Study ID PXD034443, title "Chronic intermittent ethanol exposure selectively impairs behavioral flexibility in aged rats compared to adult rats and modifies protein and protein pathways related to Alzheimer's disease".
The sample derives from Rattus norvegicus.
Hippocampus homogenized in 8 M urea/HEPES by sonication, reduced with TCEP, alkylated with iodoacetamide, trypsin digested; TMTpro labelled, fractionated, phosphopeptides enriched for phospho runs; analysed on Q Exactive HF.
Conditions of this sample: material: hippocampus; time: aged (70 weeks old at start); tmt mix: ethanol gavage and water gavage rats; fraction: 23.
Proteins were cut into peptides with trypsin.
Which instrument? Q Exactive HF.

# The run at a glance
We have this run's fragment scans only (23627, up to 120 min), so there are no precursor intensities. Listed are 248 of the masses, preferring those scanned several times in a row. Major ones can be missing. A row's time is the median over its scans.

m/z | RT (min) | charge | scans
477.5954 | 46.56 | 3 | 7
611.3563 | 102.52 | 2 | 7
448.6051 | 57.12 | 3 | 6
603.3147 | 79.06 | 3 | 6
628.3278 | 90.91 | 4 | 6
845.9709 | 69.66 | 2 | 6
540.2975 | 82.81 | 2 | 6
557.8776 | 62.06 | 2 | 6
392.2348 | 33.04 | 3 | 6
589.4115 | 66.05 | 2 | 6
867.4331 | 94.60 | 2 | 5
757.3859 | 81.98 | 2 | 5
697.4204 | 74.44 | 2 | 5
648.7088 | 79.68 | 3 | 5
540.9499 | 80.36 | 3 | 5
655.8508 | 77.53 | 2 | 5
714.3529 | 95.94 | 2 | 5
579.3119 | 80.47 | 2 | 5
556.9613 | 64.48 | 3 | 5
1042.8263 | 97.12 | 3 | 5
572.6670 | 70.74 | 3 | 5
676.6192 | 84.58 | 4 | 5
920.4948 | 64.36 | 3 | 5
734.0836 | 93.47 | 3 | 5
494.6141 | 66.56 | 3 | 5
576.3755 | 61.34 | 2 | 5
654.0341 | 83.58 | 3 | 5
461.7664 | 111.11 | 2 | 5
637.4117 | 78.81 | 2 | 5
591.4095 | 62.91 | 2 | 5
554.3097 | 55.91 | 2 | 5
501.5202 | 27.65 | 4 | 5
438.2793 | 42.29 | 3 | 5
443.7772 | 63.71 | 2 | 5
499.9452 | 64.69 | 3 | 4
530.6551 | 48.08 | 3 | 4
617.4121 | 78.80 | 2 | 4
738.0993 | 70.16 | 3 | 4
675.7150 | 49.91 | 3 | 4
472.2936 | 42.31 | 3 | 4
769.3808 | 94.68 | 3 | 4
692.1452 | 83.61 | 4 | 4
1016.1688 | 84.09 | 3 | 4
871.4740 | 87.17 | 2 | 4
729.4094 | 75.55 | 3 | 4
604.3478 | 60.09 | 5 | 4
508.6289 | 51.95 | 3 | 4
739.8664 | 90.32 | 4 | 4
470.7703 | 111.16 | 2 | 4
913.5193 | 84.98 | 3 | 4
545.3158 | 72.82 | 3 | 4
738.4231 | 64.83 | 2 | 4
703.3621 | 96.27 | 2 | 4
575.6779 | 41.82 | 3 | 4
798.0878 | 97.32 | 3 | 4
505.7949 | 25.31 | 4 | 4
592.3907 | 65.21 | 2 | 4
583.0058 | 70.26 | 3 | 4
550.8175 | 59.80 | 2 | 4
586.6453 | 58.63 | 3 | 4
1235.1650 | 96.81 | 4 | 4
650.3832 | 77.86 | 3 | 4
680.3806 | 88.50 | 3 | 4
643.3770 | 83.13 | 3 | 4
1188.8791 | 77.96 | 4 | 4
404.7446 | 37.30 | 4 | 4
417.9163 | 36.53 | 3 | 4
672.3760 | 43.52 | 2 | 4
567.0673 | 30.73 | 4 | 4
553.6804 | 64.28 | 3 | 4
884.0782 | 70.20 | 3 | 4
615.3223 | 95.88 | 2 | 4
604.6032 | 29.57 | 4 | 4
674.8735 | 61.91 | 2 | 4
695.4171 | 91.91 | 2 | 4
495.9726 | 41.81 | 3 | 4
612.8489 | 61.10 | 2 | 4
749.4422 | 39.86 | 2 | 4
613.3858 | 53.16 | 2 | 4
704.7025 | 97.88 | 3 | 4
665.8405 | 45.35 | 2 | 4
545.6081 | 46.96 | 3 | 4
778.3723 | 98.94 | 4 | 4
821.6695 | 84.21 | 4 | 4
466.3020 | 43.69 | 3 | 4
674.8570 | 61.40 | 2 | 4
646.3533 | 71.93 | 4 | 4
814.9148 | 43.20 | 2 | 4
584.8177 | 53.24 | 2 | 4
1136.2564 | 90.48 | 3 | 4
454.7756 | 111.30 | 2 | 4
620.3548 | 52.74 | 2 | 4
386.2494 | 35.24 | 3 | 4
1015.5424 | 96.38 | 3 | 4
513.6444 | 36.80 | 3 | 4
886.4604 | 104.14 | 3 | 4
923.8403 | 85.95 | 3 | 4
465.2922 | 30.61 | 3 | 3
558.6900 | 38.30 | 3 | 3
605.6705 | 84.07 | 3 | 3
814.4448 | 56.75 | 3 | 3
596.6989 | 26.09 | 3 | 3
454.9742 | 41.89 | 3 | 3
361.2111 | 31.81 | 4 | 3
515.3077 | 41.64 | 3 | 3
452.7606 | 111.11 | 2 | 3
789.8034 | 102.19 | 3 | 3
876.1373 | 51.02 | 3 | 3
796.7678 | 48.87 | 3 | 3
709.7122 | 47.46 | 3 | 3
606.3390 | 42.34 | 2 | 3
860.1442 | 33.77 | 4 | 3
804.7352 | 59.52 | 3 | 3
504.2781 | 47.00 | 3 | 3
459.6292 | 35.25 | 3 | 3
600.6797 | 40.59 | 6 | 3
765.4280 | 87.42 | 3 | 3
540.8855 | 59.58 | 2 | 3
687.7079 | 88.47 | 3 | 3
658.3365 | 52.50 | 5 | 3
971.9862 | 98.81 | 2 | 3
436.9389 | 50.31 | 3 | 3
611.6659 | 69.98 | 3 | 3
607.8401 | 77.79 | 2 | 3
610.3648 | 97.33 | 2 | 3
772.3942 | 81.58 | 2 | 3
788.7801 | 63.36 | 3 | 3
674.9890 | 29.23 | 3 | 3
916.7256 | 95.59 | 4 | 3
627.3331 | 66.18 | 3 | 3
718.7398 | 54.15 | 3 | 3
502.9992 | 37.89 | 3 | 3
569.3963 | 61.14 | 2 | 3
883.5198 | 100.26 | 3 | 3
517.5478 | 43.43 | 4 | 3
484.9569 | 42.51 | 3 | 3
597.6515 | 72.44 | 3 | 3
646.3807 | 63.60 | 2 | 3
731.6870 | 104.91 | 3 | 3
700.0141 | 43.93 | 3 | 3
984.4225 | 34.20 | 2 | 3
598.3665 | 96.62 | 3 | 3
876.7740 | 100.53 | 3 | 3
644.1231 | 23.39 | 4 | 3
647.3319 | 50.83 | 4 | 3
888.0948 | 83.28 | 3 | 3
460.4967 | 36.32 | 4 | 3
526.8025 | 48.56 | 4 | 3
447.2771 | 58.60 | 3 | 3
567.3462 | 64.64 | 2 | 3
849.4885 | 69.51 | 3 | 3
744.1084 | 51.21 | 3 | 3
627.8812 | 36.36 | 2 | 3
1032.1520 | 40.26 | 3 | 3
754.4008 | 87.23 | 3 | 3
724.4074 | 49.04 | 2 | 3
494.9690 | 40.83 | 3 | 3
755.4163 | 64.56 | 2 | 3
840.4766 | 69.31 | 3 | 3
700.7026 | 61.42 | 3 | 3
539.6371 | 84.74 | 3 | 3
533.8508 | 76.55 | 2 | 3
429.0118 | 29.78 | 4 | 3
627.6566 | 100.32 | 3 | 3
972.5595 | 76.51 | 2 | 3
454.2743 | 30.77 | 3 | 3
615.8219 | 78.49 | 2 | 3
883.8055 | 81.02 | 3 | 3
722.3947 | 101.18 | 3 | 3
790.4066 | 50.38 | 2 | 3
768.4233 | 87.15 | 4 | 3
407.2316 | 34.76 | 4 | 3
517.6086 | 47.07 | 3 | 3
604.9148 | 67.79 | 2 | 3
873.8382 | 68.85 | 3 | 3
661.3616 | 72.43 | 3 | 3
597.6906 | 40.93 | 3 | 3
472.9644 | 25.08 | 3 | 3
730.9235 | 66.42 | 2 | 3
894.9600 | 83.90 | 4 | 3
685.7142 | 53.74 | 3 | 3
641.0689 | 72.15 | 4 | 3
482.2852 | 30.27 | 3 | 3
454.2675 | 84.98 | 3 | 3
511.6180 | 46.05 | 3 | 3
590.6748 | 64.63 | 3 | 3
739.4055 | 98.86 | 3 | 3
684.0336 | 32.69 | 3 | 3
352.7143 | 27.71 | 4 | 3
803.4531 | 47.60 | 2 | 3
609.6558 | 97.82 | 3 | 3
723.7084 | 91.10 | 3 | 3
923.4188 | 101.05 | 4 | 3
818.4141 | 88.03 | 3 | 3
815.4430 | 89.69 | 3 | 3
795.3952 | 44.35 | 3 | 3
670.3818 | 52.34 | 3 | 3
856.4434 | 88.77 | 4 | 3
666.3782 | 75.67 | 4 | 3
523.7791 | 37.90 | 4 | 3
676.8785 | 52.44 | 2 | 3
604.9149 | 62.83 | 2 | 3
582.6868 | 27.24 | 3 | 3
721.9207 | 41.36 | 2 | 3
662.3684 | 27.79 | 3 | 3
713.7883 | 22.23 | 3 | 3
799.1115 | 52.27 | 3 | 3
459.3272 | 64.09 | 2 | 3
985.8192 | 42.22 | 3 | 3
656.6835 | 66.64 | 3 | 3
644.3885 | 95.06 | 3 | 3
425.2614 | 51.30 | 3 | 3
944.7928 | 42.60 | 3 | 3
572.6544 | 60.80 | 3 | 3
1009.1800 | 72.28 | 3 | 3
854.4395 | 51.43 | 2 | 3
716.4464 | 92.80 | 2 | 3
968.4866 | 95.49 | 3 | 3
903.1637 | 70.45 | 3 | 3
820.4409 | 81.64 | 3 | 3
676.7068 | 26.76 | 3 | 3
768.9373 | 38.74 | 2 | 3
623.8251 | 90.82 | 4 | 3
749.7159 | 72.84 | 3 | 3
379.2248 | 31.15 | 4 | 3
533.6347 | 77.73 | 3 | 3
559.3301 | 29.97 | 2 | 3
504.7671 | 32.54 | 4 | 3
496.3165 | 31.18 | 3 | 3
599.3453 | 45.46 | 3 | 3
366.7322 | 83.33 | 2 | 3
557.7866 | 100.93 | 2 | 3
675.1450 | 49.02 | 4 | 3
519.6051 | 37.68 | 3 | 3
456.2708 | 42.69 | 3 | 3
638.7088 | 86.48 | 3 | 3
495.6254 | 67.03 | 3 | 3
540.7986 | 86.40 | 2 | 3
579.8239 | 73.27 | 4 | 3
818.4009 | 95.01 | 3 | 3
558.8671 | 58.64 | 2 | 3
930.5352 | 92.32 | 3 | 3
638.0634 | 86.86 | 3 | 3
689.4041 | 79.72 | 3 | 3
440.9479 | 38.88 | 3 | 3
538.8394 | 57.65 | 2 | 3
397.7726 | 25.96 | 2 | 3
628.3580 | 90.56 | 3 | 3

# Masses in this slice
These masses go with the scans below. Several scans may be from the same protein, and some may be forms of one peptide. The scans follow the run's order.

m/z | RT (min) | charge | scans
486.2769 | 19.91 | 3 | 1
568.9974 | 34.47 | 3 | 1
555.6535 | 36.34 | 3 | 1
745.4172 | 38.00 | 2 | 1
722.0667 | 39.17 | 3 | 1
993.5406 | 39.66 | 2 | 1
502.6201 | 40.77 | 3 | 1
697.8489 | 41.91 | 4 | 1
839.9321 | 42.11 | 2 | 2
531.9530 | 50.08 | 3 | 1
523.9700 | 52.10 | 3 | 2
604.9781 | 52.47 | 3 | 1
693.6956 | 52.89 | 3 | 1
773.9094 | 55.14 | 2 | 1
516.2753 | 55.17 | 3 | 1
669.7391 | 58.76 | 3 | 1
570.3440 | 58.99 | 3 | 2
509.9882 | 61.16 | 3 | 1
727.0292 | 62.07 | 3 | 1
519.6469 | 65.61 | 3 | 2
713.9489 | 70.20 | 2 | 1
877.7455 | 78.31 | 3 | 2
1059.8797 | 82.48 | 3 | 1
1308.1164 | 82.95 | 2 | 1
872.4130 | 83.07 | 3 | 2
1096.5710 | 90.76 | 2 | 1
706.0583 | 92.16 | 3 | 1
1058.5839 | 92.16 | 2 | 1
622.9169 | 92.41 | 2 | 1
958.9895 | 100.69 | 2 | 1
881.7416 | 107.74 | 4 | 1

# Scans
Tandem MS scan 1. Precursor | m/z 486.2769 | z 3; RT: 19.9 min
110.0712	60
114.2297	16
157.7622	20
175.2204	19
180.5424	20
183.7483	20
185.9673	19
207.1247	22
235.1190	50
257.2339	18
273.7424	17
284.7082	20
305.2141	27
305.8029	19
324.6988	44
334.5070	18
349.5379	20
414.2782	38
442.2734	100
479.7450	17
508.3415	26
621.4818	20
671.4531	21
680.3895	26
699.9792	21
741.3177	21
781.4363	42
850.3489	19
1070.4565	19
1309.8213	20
Matched peaks: y2 (508.3415); y4 (680.3895); y5 (781.4363); b1 (442.2734); a1 (414.2782); H immonium (110.0712); intact tag (305.2141)
Interpretation: (+304.21)-HPHTGDGK(+304.21)
Probability correct: 98%
Protein: Death-associated protein 1 (Dap, Q9QX67)

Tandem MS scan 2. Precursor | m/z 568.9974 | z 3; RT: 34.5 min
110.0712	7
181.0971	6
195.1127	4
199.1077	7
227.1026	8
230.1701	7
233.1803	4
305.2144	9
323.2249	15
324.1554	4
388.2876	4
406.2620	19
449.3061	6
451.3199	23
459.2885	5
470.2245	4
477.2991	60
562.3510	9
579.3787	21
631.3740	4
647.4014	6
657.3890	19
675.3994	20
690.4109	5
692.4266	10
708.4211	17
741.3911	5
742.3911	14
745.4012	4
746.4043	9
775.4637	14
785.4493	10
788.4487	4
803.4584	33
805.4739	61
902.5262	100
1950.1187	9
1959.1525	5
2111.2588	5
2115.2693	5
Matched peaks: y1 (451.3199); y2 (579.3787); y3 (708.4211); y4 (805.4739); y5 (902.5262); b1 (406.2620); b2 (477.2991); b4 (675.3994); b5 (803.4584); y2-17 (562.3510); y3-18 (690.4109); y4-17 (788.4487); b2-18 (459.2885); b4-18 (657.3890); b5-18 (785.4493); a2 (449.3061); a4 (647.4014); a5 (775.4637); internal-PT-18 (181.0971); internal-PP (195.1127); internal-PT (199.1077); internal-PE (227.1026); internal-PPE (324.1554); intact tag (305.2144)
Interpretation: (+304.21)-TAPTQPPEQK(+304.21)
Probability correct: 99%
Protein: SR-related and CTD-associated factor 4 (Scaf4, Q63627)

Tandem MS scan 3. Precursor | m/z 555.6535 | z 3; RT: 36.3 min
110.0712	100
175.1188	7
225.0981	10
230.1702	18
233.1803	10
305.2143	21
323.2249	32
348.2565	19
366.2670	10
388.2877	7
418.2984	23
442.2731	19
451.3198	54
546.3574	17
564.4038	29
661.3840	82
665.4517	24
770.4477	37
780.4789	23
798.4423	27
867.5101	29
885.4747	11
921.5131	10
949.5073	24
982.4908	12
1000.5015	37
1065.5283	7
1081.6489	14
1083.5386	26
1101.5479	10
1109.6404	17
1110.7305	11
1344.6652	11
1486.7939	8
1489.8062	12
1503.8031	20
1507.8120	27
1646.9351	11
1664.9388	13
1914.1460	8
Matched peaks: y1 (451.3198); y2 (564.4038); y3 (665.4517); y4 (780.4789); y5 (867.5101); b1 (418.2984); b2 (546.3574); b3 (661.3840); b4 (798.4423); b5 (885.4747); b6 (1000.5015); b7 (1101.5479); b6-18 (982.4908); b7-18 (1083.5386); a4 (770.4477); prec (1664.9388); internal-HS (225.0981); H immonium (110.0712); intact tag (305.2143)
Interpretation: (+304.21)-IQDHSDTLK(+304.21)
Probability correct: 99%
Protein: Probable ATP-dependent RNA helicase DHX40 (Dhx40, Q5XI69)

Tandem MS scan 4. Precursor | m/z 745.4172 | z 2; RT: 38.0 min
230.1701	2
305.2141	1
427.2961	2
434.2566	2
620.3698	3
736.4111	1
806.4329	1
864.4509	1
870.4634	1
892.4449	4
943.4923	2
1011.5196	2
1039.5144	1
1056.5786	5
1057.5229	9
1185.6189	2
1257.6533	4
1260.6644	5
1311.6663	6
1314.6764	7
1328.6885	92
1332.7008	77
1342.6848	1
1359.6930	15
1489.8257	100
Matched peaks: y4 (806.4329); y5 (943.4923); y6 (1056.5786); b1 (434.2566); b5 (892.4449); b6 (1039.5144); a5 (864.4509); a6 (1011.5196); prec-18(2+) (736.4111); prec (1489.8257); intact tag (305.2141)
Interpretation: (+304.21)-ELHGEFK(+304.21), carrying a sodium ion in place of a proton (+21.982 Da) at an undetermined site
Probability correct: 40%
Competing matches: something else (60%)
Protein: Glycoprotein m6b (Gpm6b, A0A0G2JZB8), if the peptide is right

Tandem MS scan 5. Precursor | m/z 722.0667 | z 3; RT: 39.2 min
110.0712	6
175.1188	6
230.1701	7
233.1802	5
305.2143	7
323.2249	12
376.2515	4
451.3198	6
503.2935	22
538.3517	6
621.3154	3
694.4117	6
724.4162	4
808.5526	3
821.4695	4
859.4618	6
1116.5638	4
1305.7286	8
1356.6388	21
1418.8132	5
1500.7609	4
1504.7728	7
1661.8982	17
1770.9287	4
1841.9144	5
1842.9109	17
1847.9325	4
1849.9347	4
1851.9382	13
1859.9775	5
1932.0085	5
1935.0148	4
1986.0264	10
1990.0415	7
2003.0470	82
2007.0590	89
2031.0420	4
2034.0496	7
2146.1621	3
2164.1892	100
Matched peaks: y1 (175.1188); y4 (503.2935); y7 (859.4618); y9 (1116.5638); y11 (1356.6388); b1 (376.2515); b2 (808.5526); b6 (1305.7286); b7 (1418.8132); b9 (1661.8982); y12-18 (1770.9287); prec (2164.1892); intact tag (305.2143)
Interpretation: (+304.21)-AK(+304.21)E(-18.01)EQELQDIQSR
Probability correct: 45%
Competing matches: (+304.21)-AK(+304.21)EE(-18.01)QELQDIQSR (45%); something else (10%)
The fragments leave the site open.
Protein: Glycoprotein m6b (Gpm6b, A0A0G2JZB8)

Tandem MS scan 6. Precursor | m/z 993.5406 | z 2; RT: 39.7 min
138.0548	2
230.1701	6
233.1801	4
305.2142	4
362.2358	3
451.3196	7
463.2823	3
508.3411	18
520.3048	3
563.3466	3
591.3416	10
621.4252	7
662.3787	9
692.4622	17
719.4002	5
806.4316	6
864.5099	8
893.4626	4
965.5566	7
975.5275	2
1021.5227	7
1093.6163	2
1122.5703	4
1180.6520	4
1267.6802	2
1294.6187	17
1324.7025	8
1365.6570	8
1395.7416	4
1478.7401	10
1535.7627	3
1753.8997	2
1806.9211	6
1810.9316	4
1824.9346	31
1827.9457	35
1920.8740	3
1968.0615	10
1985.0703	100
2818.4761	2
Matched peaks: y1 (451.3196); y2 (508.3411); y3 (621.4252); y4 (692.4622); y6 (864.5099); y7 (965.5566); y8 (1093.6163); y9 (1180.6520); y10 (1267.6802); y11 (1324.7025); y12 (1395.7416); b1 (362.2358); b2 (463.2823); b3 (520.3048); b4 (591.3416); b5 (662.3787); b6 (719.4002); b7 (806.4316); b8 (893.4626); b9 (1021.5227); b10 (1122.5703); b12 (1294.6187); b13 (1365.6570); b14 (1478.7401); b15 (1535.7627); a4 (563.3466); intact tag (305.2142)
Interpretation: (+304.21)-GTGAAGSSQTGDALGK(+304.21)
Probability correct: 99%
Protein: Transcription factor 4 (Tcf4, A6IXY6)

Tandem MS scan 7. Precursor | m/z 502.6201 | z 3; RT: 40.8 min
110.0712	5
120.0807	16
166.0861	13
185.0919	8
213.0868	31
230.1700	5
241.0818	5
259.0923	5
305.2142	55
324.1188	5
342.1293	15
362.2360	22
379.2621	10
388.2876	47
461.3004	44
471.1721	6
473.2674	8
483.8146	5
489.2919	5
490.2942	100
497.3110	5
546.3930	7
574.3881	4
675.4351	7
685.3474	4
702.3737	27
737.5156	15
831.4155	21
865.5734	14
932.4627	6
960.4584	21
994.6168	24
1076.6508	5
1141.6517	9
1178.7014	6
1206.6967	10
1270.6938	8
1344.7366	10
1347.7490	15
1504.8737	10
Matched peaks: nothing assigned
Interpretation: none found

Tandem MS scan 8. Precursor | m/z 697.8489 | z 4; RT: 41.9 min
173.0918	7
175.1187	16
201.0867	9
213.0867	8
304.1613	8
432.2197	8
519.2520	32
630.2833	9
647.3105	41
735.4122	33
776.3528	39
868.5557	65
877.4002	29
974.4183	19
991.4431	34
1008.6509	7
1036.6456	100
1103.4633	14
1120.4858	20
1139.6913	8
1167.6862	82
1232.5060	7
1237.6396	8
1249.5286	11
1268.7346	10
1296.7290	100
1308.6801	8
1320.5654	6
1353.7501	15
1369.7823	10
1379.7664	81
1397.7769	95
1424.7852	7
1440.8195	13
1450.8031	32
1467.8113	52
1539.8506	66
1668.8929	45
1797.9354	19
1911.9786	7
Matched peaks: y1 (175.1187); y2 (304.1613); y3 (432.2197); y4 (519.2520); y5 (647.3105); y6 (776.3528); y7 (877.4002); y8 (991.4431); y9 (1120.4858); y10 (1249.5286); y11 (1320.5654); b2 (868.5557); b4 (1036.6456); b5 (1167.6862); b6 (1296.7290); b7 (1397.7769); b9 (1539.8506); b10 (1668.8929); b11 (1797.9354); b12 (1911.9786); y5-17 (630.2833); y8-17 (974.4183); y9-17 (1103.4633); y10-17 (1232.5060); b7-18 (1379.7664); b8-18 (1450.8031); a4 (1008.6509); a5 (1139.6913); a6 (1268.7346); a7 (1369.7823); internal-TA (173.0918); internal-AE (201.0867)
Interpretation: (+304.21)-MK(+304.21)PAMETAAEENTEQSQER
Probability correct: 99%
Protein: Glycoprotein m6b (Gpm6b, A0A0G2JZB8)

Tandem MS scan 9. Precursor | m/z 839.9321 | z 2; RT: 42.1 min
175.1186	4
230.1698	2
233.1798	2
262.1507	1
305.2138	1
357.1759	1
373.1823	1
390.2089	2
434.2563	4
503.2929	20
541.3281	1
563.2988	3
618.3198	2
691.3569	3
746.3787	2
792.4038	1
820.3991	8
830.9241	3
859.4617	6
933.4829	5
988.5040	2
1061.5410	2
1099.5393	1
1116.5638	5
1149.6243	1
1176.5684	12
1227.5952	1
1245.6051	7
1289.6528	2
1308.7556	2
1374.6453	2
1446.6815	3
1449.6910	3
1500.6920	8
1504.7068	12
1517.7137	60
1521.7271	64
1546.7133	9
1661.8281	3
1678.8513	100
Matched peaks: y1 (175.1186); y2 (262.1507); y3 (390.2089); y4 (503.2929); y5 (618.3198); y6 (746.3787); y7 (859.4617); y8 (988.5040); y9 (1116.5638); y10 (1245.6051); b1 (434.2563); b2 (563.2988); b3 (691.3569); b4 (820.3991); b5 (933.4829); b6 (1061.5410); b7 (1176.5684); b8 (1289.6528); y3-17 (373.1823); y9-17 (1099.5393); y10-18 (1227.5952); a4 (792.4038); prec-18(2+) (830.9241); prec (1678.8513); internal-LQD (357.1759); intact tag (305.2138)
Interpretation: (+304.21)-EEQELQDIQSR
Probability correct: 99%
Protein: Glycoprotein m6b (Gpm6b, A0A0G2JZB8)

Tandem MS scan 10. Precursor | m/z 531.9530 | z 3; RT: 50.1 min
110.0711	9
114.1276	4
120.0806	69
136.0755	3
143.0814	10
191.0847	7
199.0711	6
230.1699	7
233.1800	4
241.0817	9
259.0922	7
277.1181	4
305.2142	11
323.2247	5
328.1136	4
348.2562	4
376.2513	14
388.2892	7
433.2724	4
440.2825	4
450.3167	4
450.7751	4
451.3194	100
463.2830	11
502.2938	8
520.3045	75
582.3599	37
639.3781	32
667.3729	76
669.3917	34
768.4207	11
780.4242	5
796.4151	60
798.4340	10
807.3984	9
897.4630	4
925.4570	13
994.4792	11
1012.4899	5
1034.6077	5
Matched peaks: y1 (451.3194); y2 (582.3599); y3 (669.3917); y4 (798.4340); b1 (376.2513); b2 (463.2830); b3 (520.3045); b4 (667.3729); b5 (796.4151); b6 (925.4570); b7 (1012.4899); y4-18 (780.4242); b3-18 (502.2938); b7-18 (994.4792); a1 (348.2562); a4 (639.3781); a5 (768.4207); a6 (897.4630); internal-EE-18 (241.0817); internal-EE (259.0922); internal-FE (277.1181); F immonium (120.0806); intact tag (305.2142)
Interpretation: (+304.21)-ASGFEESMK(+304.21)
Probability correct: 99%
Protein: Pre-mRNA-processing-splicing factor 8 (Prpf8, G3V6H2)

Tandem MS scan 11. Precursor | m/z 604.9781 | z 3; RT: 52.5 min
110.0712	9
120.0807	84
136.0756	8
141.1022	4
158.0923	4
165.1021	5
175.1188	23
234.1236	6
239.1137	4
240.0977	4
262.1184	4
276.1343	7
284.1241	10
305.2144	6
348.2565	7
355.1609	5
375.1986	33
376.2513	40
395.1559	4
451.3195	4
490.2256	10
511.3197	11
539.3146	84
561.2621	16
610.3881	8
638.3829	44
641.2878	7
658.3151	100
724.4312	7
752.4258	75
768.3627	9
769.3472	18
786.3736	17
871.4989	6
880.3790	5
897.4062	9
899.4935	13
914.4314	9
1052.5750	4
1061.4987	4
Matched peaks: y1 (175.1188); y3 (375.1986); y4 (490.2256); y5 (561.2621); y6 (658.3151); y7 (786.3736); y8 (914.4314); y9 (1061.4987); b1 (376.2513); b2 (539.3146); b3 (638.3829); b4 (752.4258); b5 (899.4935); y1-17 (158.0923); y6-17 (641.2878); y7-18 (768.3627); y7-17 (769.3472); y8-17 (897.4062); a1 (348.2565); a2 (511.3197); a3 (610.3881); a4 (724.4312); a5 (871.4989); internal-NF-28 (234.1236); internal-NF (262.1184); internal-FQ (276.1343); internal-PAD (284.1241); internal-PADA (355.1609); F immonium (120.0807); Y immonium (136.0756); intact tag (305.2144)
Interpretation: (+304.21)-AYVNFQQPADAER
Probability correct: 99%
Protein: Polyadenylate-binding protein 1 (Pabpc1, Q9EPH8)

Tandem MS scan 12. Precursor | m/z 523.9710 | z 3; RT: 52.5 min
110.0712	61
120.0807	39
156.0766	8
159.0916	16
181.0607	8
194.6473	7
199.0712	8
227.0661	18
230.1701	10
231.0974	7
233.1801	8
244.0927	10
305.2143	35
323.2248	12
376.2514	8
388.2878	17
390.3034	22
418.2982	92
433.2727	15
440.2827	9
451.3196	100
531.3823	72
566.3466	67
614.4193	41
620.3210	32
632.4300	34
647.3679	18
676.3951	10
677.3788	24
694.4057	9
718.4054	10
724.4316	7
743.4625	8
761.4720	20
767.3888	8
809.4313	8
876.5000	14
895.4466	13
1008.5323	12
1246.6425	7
Matched peaks: y1 (451.3196); y2 (566.3466); y3 (694.4057); y4 (809.4313); b1 (418.2982); b2 (531.3823); b3 (632.4300); b4 (761.4720); b5 (876.5000); y3-18 (676.3951); y3-17 (677.3788); b3-18 (614.4193); b4-18 (743.4625); a1 (390.3034); internal-TE (231.0974); internal-DQ (244.0927); intact tag (305.2143)
Interpretation: (+304.21)-ILTEDQDK(+304.21)
Probability correct: 99%
Protein: mitogen-activated protein kinase kinase kinase (Map3k5, A0A8I6AEL0)

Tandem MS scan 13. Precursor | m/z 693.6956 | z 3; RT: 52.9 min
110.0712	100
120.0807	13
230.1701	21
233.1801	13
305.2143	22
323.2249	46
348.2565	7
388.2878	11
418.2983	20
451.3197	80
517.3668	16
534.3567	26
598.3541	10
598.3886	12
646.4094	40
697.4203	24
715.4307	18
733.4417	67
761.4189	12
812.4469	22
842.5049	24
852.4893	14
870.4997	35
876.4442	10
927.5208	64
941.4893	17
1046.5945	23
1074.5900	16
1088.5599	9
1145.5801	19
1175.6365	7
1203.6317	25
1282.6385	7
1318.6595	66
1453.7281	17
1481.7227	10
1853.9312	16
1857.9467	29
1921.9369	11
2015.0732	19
Matched peaks: y1 (451.3197); y2 (598.3541); y3 (761.4189); y4 (876.4442); b1 (418.2983); b2 (517.3668); b3 (646.4094); b4 (733.4417); b5 (870.4997); b6 (927.5208); b7 (1074.5900); b8 (1203.6317); b9 (1318.6595); b10 (1481.7227); y2-64 (534.3567); y3-64 (697.4203); y4-64 (812.4469); y5-64 (941.4893); y6-64 (1088.5599); y7-64 (1145.5801); y8-64 (1282.6385); b4-18 (715.4307); b5-18 (852.4893); a5 (842.5049); a7 (1046.5945); a8 (1175.6365); a10 (1453.7281); H immonium (110.0712); F immonium (120.0807); intact tag (305.2143)
Interpretation: (+304.21)-LVESHGFEDYM(+15.99)K(+304.21)
Probability correct: 99%
Protein: Fatty acid-binding protein 5 (Fabp5, P55053)

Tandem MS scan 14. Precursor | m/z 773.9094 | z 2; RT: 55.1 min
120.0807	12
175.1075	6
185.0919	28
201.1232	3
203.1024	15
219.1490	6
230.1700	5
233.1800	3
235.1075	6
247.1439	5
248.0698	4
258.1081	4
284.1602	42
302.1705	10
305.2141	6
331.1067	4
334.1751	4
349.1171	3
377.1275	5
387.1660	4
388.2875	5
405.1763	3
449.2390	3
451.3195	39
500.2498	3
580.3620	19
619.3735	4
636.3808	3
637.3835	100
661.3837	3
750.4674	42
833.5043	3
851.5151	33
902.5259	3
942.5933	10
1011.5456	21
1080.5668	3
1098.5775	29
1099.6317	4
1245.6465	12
Matched peaks: y1 (451.3195); y2 (580.3620); y3 (637.3835); y4 (750.4674); y5 (851.5151); y6 (1011.5456); y7 (1098.5775); y8 (1245.6465); b2 (203.1024); b3 (302.1705); b4 (449.2390); y3-18 (619.3735); y5-18 (833.5043); y7-18 (1080.5668); b2-18 (185.0919); b3-18 (284.1602); a2 (175.1075); internal-TV (201.1232); internal-VF-28 (219.1490); internal-FS (235.1075); internal-VF (247.1439); internal-SC(+57.02) (248.0698); internal-SC(+57.02)T-18 (331.1067); internal-VFS (334.1751); internal-SC(+57.02)T (349.1171); F immonium (120.0807); intact tag (305.2141)
Interpretation: TTVFSC(+57.02)TLGEK(+304.21)
Probability correct: 99%
Protein: Fatty acid-binding protein 5 (Fabp5, P55053)

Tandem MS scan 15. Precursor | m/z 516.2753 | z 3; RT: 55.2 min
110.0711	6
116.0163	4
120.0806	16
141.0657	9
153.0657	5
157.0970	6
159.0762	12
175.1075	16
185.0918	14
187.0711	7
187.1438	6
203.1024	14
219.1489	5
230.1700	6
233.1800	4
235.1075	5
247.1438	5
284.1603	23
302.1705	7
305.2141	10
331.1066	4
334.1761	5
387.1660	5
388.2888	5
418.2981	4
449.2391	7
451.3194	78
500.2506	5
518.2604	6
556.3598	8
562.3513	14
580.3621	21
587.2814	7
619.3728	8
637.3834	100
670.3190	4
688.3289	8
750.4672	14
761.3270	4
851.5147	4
Same neutral mass as scan 14, at another charge and at about the same time. The peaks in common include scan 14's b2, b3, b4, y1, y2, y3, y4 and y5.
Matched peaks: y1 (451.3194); y2 (580.3621); y3 (637.3834); y4 (750.4672); y5 (851.5147); b2 (203.1024); b3 (302.1705); b4 (449.2391); y2-18 (562.3513); y3-18 (619.3728); b2-18 (185.0918); b3-18 (284.1603); b5-18 (518.2604); a2 (175.1075); internal-GE-28 (159.0762); internal-GE (187.0711); internal-VF-28 (219.1489); internal-FS (235.1075); internal-VF (247.1438); internal-VFS (334.1761); F immonium (120.0806); intact tag (305.2141)
Interpretation: TTVFSC(+57.02)TLGEK(+304.21)
Probability correct: 99%
Protein: Fatty acid-binding protein 5 (Fabp5, P55053)

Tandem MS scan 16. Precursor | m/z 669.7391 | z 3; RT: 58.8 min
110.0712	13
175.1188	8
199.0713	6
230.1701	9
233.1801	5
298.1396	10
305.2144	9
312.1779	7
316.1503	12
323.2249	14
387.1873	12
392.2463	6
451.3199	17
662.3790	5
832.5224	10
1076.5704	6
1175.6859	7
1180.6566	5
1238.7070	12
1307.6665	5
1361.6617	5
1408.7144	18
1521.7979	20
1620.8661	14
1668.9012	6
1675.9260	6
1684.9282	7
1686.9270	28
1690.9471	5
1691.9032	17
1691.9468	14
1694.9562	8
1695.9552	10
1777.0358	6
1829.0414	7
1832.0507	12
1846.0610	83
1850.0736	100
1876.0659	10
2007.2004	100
Matched peaks: y1 (451.3199); y5 (832.5224); b1 (392.2463); b7 (1175.6859); prec (2007.2004); intact tag (305.2144)
Interpretation: (+304.21)-SWVQTLRPVNAK(+304.21)
Probability correct: 90%
Protein: Tripeptidyl-peptidase 2 (Tpp2, Q64560)

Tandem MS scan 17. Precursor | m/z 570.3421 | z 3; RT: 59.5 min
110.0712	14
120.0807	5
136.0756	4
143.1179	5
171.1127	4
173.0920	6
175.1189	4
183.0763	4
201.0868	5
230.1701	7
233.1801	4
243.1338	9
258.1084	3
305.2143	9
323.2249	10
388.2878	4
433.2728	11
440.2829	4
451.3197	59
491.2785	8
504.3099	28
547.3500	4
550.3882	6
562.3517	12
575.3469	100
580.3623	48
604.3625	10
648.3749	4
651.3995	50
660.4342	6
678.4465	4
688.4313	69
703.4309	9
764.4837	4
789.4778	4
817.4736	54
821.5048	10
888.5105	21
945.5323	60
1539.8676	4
Matched peaks: y1 (451.3197); y2 (580.3623); y3 (651.3995); y4 (764.4837); y5 (821.5048); b1 (433.2728); b2 (504.3099); b3 (575.3469); b4 (688.4313); b5 (817.4736); b6 (888.5105); b7 (945.5323); y2-18 (562.3517); a3 (547.3500); a4 (660.4342); a5 (789.4778); internal-GL-28 (143.1179); internal-GL (171.1127); internal-EA-28 (173.0920); internal-EA-18 (183.0763); internal-EA (201.0868); internal-LE (243.1338); internal-EAG (258.1084); intact tag (305.2143)
Interpretation: (+304.21)-QAALEAGLAEK(+304.21)
Probability correct: 99%
Protein: Valine--tRNA ligase, mitochondrial (Vars2, Q6MG21)

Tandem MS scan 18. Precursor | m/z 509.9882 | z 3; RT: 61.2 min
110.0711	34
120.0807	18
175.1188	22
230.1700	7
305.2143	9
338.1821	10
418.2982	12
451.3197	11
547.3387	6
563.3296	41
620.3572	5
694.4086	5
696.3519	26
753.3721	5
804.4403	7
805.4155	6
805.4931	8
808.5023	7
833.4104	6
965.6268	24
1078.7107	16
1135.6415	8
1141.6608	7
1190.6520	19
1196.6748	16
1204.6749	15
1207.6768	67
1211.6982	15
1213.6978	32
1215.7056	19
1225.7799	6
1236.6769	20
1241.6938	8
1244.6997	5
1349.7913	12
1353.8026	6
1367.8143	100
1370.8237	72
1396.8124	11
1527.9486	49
Matched peaks: y1 (175.1188); y4 (563.3296); b1 (418.2982); b3 (965.6268); b4 (1078.7107); b5 (1225.7799); prec (1527.9486); F immonium (120.0807); intact tag (305.2143)
Interpretation: (+304.21)-LK(+304.21)DLFQR
Probability correct: 98%
Protein: Huntingtin interacting protein 1 (Hip1, A0ABK0LGQ7)

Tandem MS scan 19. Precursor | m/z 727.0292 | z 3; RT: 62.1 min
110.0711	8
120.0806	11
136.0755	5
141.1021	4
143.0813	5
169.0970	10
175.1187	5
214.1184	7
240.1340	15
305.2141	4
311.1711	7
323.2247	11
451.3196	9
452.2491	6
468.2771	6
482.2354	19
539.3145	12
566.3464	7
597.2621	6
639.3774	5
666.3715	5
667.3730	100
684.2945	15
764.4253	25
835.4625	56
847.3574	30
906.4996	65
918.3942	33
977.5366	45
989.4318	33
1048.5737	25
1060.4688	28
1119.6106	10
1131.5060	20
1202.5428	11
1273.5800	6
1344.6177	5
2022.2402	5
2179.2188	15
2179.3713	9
Matched peaks: y1 (175.1187); y4 (482.2354); y5 (597.2621); y6 (684.2945); y7 (847.3574); y8 (918.3942); y9 (989.4318); y10 (1060.4688); y11 (1131.5060); y12 (1202.5428); y13 (1273.5800); y14 (1344.6177); b1 (468.2771); b2 (539.3145); b3 (667.3730); b4 (764.4253); b5 (835.4625); b6 (906.4996); b7 (977.5366); b8 (1048.5737); b9 (1119.6106); a3 (639.3774); internal-PA-28 (141.1021); internal-AA (143.0813); internal-PA (169.0970); internal-AAA (214.1184); internal-PAA (240.1340); internal-PAAA (311.1711); Y immonium (136.0755); intact tag (305.2141)
Interpretation: (+304.21)-YAQPAAAAAAAAYSDSYGR
Probability correct: 99%
Protein: RNA binding protein fox-1 homolog (Rbfox3, A6HL63)

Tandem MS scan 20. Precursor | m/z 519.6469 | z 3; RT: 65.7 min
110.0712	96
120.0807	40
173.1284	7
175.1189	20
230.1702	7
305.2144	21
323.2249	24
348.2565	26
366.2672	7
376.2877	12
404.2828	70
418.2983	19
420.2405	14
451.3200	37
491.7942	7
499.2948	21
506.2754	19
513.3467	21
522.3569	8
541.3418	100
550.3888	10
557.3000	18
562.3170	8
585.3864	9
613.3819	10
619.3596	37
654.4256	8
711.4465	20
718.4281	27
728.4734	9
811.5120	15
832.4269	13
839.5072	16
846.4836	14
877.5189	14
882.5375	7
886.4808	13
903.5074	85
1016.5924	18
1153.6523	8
Matched peaks: y1 (175.1189); y4 (506.2754); y5 (619.3596); y6 (718.4281); y7 (846.4836); y8 (903.5074); y9 (1016.5924); y10 (1153.6523); b1 (404.2828); b2 (541.3418); b3 (654.4256); b4 (711.4465); b5 (839.5072); y8-17 (886.4808); a1 (376.2877); a2 (513.3467); a5 (811.5120); H immonium (110.0712); intact tag (305.2144)
Interpretation: (+304.21)-VHIGQVIMSIR
Probability correct: 50%
Competing matches: (+304.21)-VHLGQVIMSIR (50%)
The I/L forms fit the peaks equally well.
Protein: Large ribosomal subunit protein uL16 (Rpl10, Q6PDV7)

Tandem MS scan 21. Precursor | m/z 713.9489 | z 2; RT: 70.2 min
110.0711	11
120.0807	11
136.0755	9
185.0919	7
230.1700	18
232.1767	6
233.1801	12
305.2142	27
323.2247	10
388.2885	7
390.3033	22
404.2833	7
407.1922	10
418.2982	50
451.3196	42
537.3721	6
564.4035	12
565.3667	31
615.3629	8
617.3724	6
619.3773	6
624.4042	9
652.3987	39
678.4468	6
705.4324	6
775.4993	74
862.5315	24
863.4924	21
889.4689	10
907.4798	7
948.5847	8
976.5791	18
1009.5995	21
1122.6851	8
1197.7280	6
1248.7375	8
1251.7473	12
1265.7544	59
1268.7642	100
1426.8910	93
Matched peaks: y1 (451.3196); y2 (564.4035); y3 (678.4468); y4 (775.4993); y5 (862.5315); y6 (1009.5995); b1 (418.2982); b2 (565.3667); b3 (652.3987); b5 (863.4924); b6 (976.5791); a1 (390.3033); a2 (537.3721); a3 (624.4042); a6 (948.5847); prec-17(2+) (705.4324); prec (1426.8910); internal-SP (185.0919); F immonium (120.0807); intact tag (305.2142)
Interpretation: (+304.21)-LFSPNIK(+304.21)
Probability correct: 99%
Protein: Protein MON2 homolog (Mon2, D3ZCG3)

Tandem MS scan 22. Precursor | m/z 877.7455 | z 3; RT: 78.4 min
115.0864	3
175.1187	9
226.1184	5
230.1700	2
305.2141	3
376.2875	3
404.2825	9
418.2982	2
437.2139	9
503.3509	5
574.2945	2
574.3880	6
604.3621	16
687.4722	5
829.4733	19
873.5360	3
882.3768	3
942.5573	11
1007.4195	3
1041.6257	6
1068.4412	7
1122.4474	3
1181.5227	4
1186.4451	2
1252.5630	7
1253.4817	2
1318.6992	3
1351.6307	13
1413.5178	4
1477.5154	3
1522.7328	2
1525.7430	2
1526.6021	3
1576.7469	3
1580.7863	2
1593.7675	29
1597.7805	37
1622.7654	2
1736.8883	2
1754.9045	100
Matched peaks: y1 (175.1187); y10 (1186.4451); y12 (1477.5154); b1 (418.2982); b3 (604.3621); b5 (829.4733); b6 (942.5573); b7 (1041.6257); y5-64 (574.2945); y9-64 (1007.4195); y10-64 (1122.4474); y11-64 (1253.4817); y12-64 (1413.5178); y13-64 (1526.6021); intact tag (305.2141)
Interpretation: (+304.21)-IGEPQLVIC(+57.02)MDC(+57.02)SADTM(+15.99)TNR
Probability correct: 85%
Competing matches: something else (15%)
Protein: Adenylate kinase 5 (Ak5, A0A8I6GL77)
Further peaks fit a co-eluting peptide: (+304.21)-VVAIGEC(+57.02)GLDFDR (2+), giving y3 (437.2139); b2 (503.3509); b3 (574.3880); b4 (687.4722); b6 (873.5360); y7 (882.3768); y9 (1068.4412); y10 (1181.5227); y11 (1252.5630); b10 (1318.6992); y12 (1351.6307); b12 (1580.7863)

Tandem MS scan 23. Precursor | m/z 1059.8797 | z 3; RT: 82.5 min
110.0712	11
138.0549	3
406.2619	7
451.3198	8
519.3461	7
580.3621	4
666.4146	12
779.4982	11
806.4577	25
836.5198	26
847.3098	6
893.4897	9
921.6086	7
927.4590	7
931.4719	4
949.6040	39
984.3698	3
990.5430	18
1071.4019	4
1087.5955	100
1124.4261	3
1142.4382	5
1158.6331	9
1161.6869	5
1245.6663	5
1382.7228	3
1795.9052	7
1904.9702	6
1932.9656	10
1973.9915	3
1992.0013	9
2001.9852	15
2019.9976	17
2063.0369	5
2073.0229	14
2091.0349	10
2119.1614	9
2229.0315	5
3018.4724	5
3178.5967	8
Matched peaks: y1 (451.3198); y2 (580.3621); y4 (806.4577); y5 (893.4897); y6 (990.5430); y7 (1087.5955); y8 (1158.6331); y9 (1245.6663); y10 (1382.7228); y17 (2229.0315); b1 (406.2619); b2 (519.3461); b3 (666.4146); b4 (779.4982); b5 (836.5198); b6 (949.6040); b8 (1161.6869); b13 (1795.9052); b14 (1932.9656); b15 (2019.9976); b16 (2091.0349); b15-18 (2001.9852); b16-18 (2073.0229); a6 (921.6086); a14 (1904.9702); a15 (1992.0013); a16 (2063.0369); H immonium (110.0712)
Interpretation: (+304.21)-TLFLGIPDENFEDHSAPPSPEEK(+304.21)
Probability correct: 99%
Protein: mitogen-activated protein kinase kinase kinase (Map3k5, A0A8I6AEL0)

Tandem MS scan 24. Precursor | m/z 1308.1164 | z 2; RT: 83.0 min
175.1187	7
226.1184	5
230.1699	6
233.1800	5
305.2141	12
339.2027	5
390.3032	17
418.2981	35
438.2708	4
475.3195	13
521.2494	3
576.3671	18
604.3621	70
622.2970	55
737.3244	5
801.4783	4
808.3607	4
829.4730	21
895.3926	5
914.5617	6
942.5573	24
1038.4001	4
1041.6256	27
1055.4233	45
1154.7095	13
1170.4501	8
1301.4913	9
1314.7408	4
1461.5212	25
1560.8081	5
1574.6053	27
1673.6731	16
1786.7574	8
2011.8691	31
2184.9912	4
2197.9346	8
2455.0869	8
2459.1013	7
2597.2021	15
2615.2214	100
Compared with scan 22, the neutral mass is about 16.00 Da lighter. The peaks in common include that scan's b1, b3, b5, b6, b7 and y1. Shifted by that mass: that scan's y10 to 1170.4501, y12 to 1461.5212.
Matched peaks: y1 (175.1187); y4 (521.2494); y5 (622.2970); y6 (737.3244); y7 (808.3607); y8 (895.3926); y9 (1055.4233); y10 (1170.4501); y11 (1301.4913); y12 (1461.5212); y13 (1574.6053); y14 (1673.6731); y15 (1786.7574); y17 (2011.8691); y19 (2197.9346); b1 (418.2981); b2 (475.3195); b3 (604.3621); b5 (829.4730); b6 (942.5573); b7 (1041.6256); b8 (1154.7095); b9 (1314.7408); b11 (1560.8081); y9-17 (1038.4001); a1 (390.3032); a3 (576.3671); a5 (801.4783); a6 (914.5617); prec (2615.2214); internal-PQ (226.1184); internal-PQL (339.2027); internal-PQLV (438.2708); intact tag (305.2141)
Interpretation: (+304.21)-IGEPQLVIC(+57.02)MDC(+57.02)SADTMTNR
Probability correct: 99%
Protein: Adenylate kinase 5 (Ak5, A0A8I6GL77)

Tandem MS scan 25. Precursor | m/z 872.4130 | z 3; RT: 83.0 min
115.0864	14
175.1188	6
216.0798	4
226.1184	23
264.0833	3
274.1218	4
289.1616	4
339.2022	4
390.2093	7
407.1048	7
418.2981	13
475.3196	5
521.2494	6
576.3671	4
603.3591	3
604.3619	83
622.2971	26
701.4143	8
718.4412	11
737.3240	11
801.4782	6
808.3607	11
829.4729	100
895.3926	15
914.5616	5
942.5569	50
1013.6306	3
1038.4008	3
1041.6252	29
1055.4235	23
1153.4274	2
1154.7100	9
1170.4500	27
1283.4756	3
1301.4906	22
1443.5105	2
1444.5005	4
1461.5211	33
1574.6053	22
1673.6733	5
The same neutral mass as scan 24, in a different charge state and at about the same time. Shared peaks include scan 24's y7, y8, y9, y10, y11, y12, y13 and y14.
Matched peaks: y1 (175.1188); y2 (289.1616); y3 (390.2093); y4 (521.2494); y5 (622.2971); y6 (737.3240); y7 (808.3607); y8 (895.3926); y9 (1055.4235); y10 (1170.4500); y11 (1301.4906); y12 (1461.5211); y13 (1574.6053); y14 (1673.6733); b1 (418.2981); b2 (475.3196); b3 (604.3619); b4 (701.4143); b5 (829.4729); b6 (942.5569); b7 (1041.6252); b8 (1154.7100); y9-17 (1038.4008); y10-17 (1153.4274); y11-18 (1283.4756); y12-18 (1443.5105); y12-17 (1444.5005); a3 (576.3671); a5 (801.4782); a6 (914.5616); a7 (1013.6306); internal-PQ (226.1184); internal-IC(+57.02) (274.1218); internal-PQL (339.2022); internal-C(+57.02)MD (407.1048)
Interpretation: (+304.21)-IGEPQLVIC(+57.02)MDC(+57.02)SADTMTNR
Probability correct: 99%
Protein: Adenylate kinase 5 (Ak5, A0A8I6GL77)

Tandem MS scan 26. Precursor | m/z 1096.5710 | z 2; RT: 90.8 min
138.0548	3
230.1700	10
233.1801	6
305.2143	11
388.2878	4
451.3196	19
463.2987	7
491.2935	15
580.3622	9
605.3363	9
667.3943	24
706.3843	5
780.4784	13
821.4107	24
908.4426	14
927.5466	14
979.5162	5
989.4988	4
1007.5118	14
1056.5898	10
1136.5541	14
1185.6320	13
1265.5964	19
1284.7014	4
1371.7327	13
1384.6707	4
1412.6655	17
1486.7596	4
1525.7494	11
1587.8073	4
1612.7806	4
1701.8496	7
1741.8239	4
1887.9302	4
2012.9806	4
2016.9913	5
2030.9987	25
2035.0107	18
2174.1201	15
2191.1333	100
Matched peaks: y1 (451.3196); y2 (580.3622); y3 (667.3943); y4 (780.4784); y5 (927.5466); y6 (1056.5898); y7 (1185.6320); y8 (1284.7014); y9 (1371.7327); y10 (1486.7596); y11 (1587.8073); y12 (1701.8496); b1 (491.2935); b2 (605.3363); b3 (706.3843); b4 (821.4107); b5 (908.4426); b6 (1007.5118); b7 (1136.5541); b8 (1265.5964); b9 (1412.6655); b10 (1525.7494); b11 (1612.7806); b12 (1741.8239); b6-18 (989.4988); a1 (463.2987); a6 (979.5162); a9 (1384.6707); intact tag (305.2143)
Interpretation: (+304.21)-WNTDSVEEFLSEK(+304.21)
Probability correct: 99%
Protein: Selenoprotein F (Selenof, Q923V8)

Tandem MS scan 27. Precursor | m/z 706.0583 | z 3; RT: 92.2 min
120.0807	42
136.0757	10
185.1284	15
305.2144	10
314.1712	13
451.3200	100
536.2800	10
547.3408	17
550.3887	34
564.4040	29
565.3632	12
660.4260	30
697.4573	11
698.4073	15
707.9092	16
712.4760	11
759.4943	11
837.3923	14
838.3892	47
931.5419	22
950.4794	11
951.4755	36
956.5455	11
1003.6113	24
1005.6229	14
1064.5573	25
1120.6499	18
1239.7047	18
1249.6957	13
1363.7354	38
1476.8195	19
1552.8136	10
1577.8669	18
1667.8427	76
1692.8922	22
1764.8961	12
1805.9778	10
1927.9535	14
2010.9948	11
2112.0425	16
Matched peaks: y1 (451.3200); y2 (564.4040); y9(2+) (698.4073); b2 (536.2800); F immonium (120.0807); intact tag (305.2144)
Interpretation: (+304.21)-AC(+57.02)ANDLLVDEFLK(+304.21)
Probability correct: 90%
Protein: mitogen-activated protein kinase kinase kinase (Map3k5, A0A8I6AEL0)

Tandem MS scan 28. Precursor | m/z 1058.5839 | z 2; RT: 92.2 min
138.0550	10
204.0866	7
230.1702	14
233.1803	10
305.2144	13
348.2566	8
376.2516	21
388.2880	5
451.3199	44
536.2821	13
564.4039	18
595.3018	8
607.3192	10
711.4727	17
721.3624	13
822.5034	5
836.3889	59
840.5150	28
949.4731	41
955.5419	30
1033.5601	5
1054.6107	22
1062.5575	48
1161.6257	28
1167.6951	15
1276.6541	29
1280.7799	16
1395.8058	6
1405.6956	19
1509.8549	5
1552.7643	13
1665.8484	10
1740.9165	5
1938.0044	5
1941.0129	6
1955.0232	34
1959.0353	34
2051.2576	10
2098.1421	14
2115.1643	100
The same neutral mass as scan 27, at another charge and at about the same time. Shared peaks include scan 27's b2, y1 and y2.
Matched peaks: y1 (451.3199); y2 (564.4039); y3 (711.4727); y4 (840.5150); y5 (955.5419); y6 (1054.6107); y7 (1167.6951); y8 (1280.7799); y9 (1395.8058); y10 (1509.8549); y12 (1740.9165); b1 (376.2516); b2 (536.2821); b3 (607.3192); b4 (721.3624); b5 (836.3889); b6 (949.4731); b7 (1062.5575); b8 (1161.6257); b9 (1276.6541); b10 (1405.6956); b11 (1552.7643); b12 (1665.8484); y4-18 (822.5034); a1 (348.2566); intact tag (305.2144)
Interpretation: (+304.21)-AC(+57.02)ANDLLVDEFLK(+304.21)
Probability correct: 99%
Protein: mitogen-activated protein kinase kinase kinase (Map3k5, A0A8I6AEL0)

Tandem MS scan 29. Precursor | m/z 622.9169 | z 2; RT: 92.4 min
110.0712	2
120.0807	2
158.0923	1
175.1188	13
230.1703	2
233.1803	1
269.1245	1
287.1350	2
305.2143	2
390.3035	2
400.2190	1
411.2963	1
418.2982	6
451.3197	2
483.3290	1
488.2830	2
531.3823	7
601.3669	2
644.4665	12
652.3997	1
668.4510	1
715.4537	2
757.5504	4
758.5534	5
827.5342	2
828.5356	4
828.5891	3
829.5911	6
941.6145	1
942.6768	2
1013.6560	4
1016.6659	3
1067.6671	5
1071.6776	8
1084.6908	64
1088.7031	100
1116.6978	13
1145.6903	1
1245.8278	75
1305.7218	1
Matched peaks: y1 (175.1188); y4 (488.2830); y5 (601.3669); y7 (827.5342); b1 (418.2982); b2 (531.3823); b3 (644.4665); b4 (757.5504); b5 (828.5891); y1-17 (158.0923); y2-17 (287.1350); y3-17 (400.2190); a1 (390.3035); intact tag (305.2143)
Interpretation: (+304.21)-LLILALER
Probability correct: 99%
Protein: Pre-mRNA-processing-splicing factor 8 (Prpf8, G3V6H2)

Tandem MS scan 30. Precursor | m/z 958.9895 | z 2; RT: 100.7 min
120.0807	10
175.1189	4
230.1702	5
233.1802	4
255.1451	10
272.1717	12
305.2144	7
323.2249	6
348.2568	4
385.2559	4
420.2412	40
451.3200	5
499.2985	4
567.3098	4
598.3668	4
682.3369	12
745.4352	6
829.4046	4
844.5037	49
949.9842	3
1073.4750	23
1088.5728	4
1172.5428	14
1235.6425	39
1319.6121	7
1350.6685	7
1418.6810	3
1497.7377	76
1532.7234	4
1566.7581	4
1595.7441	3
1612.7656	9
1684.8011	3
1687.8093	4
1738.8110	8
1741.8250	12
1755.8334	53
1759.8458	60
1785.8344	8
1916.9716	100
Matched peaks: y1 (175.1189); y2 (272.1717); y3 (385.2559); y4 (499.2985); y5 (598.3668); y6 (745.4352); y7 (844.5037); y9 (1088.5728); y10 (1235.6425); y11 (1350.6685); y12 (1497.7377); b1 (420.2412); b2 (567.3098); b3 (682.3369); b4 (829.4046); b6 (1073.4750); b7 (1172.5428); b8 (1319.6121); b9 (1418.6810); b10 (1532.7234); y2-17 (255.1451); prec-18(2+) (949.9842); prec (1916.9716); F immonium (120.0807); intact tag (305.2144)
Interpretation: (+304.21)-N(+0.98)FDFEDVFVNIPR
Probability correct: 99%
Protein: NADH dehydrogenase [ubiquinone] 1 alpha subcomplex subunit 9, mitochondrial (Ndufa9, Q5BK63)

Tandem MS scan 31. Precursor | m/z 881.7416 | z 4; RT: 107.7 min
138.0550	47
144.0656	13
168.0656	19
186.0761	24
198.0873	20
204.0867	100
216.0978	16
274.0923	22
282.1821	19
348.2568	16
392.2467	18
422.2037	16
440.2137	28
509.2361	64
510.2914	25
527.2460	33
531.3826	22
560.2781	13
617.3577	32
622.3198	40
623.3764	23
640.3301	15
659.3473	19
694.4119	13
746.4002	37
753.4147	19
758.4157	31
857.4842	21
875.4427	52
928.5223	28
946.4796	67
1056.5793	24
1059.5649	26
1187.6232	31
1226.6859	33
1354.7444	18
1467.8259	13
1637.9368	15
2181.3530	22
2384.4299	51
Matched peaks: y4 (560.2781); y5 (659.3473); y6 (758.4157); y7 (857.4842); y8 (928.5223); y9 (1056.5793); y11 (1226.6859); y12 (1354.7444); y13 (1467.8259); y15 (1637.9368); b1 (392.2467); b3 (617.3577); b4 (746.4002); b5 (875.4427); b6 (946.4796); b7 (1059.5649); b8 (1187.6232)
Interpretation: (+304.21)-SPQEEALQPLVNLYGLLQGLQAVVVQQER
Probability correct: 99%
Protein: Rho guanine nucleotide exchange factor 2 (Arhgef2, Q5FVC2)

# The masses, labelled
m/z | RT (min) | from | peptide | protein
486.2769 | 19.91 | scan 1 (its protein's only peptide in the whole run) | (+304.21)-HPHTGDGK(+304.21) | Dap (rests on one peptide)
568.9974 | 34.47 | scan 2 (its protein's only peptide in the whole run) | (+304.21)-TAPTQPPEQK(+304.21) | Scaf4 (rests on one peptide)
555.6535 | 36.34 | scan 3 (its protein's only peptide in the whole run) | (+304.21)-IQDHSDTLK(+304.21) | Dhx40 (rests on one peptide)
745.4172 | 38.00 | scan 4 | (+304.21)-ELHGEFK(+304.21) plus a sodium ion in place of a proton (+21.982 Da), site not determined (only a guess) | Gpm6b, if the peptide is right
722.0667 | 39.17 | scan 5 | (+304.21)-AK(+304.21)E(-18.01)EQELQDIQSR (site uncertain) | Gpm6b
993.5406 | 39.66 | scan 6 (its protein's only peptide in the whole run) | (+304.21)-GTGAAGSSQTGDALGK(+304.21) | Tcf4 (rests on one peptide)
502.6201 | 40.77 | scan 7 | unassigned | -
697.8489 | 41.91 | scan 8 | (+304.21)-MK(+304.21)PAMETAAEENTEQSQER | Gpm6b
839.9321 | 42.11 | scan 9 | (+304.21)-EEQELQDIQSR | Gpm6b
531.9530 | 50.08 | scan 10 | (+304.21)-ASGFEESMK(+304.21) | Prpf8
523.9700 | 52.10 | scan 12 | (+304.21)-ILTEDQDK(+304.21) | Map3k5
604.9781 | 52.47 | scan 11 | (+304.21)-AYVNFQQPADAER | Pabpc1
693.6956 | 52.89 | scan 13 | (+304.21)-LVESHGFEDYM(+15.99)K(+304.21) | Fabp5
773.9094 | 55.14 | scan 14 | TTVFSC(+57.02)TLGEK(+304.21) | Fabp5
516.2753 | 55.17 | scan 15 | TTVFSC(+57.02)TLGEK(+304.21) | Fabp5
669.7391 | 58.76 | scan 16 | (+304.21)-SWVQTLRPVNAK(+304.21) | Tpp2
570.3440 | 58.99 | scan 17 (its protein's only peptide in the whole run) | (+304.21)-QAALEAGLAEK(+304.21) | Vars2 (rests on one peptide)
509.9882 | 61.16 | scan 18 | (+304.21)-LK(+304.21)DLFQR | Hip1
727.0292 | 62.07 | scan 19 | (+304.21)-YAQPAAAAAAAAYSDSYGR | Rbfox3
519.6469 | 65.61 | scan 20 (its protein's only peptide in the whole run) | (+304.21)-VHIGQVIMSIR (I or L uncertain) | Rpl10 (rests on one peptide)
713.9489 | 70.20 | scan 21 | (+304.21)-LFSPNIK(+304.21) | Mon2
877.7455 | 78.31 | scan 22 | (+304.21)-IGEPQLVIC(+57.02)MDC(+57.02)SADTM(+15.99)TNR | Ak5
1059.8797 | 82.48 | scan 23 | (+304.21)-TLFLGIPDENFEDHSAPPSPEEK(+304.21) | Map3k5
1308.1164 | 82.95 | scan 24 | (+304.21)-IGEPQLVIC(+57.02)MDC(+57.02)SADTMTNR | Ak5
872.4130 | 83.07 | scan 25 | (+304.21)-IGEPQLVIC(+57.02)MDC(+57.02)SADTMTNR | Ak5
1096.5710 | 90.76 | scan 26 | (+304.21)-WNTDSVEEFLSEK(+304.21) | Selenof
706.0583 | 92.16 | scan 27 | (+304.21)-AC(+57.02)ANDLLVDEFLK(+304.21) | Map3k5
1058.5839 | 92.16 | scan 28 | (+304.21)-AC(+57.02)ANDLLVDEFLK(+304.21) | Map3k5
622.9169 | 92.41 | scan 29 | (+304.21)-LLILALER | Prpf8
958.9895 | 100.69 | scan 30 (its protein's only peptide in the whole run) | (+304.21)-N(+0.98)FDFEDVFVNIPR | Ndufa9 (rests on one peptide)
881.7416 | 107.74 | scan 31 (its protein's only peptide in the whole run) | (+304.21)-SPQEEALQPLVNLYGLLQGLQAVVVQQER | Arhgef2 (rests on one peptide)

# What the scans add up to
- Scans 5, 8 and 9: 3 peptides of Glycoprotein m6b (Gpm6b, A0A0G2JZB8). These scans cover residues 1-19 and 307-319 of its 328 residues. Scan 4 may belong here too.
- Scans 10 and 29: 2 peptides of Pre-mRNA-processing-splicing factor 8 (Prpf8, G3V6H2). These scans cover residues 838-845 and 1506-1514 of its 2335 residues.
- Scans 12, 23, 27 and 28: 3 peptides of mitogen-activated protein kinase kinase kinase (Map3k5, A0A8I6AEL0). These scans cover residues 934-946, 1022-1044 and 1064-1071 of its 1381 residues.
- Scans 13, 14 and 15: 2 peptides of Fatty acid-binding protein 5 (Fabp5, P55053). These scans cover residues 13-24 and 62-72 of its 135 residues.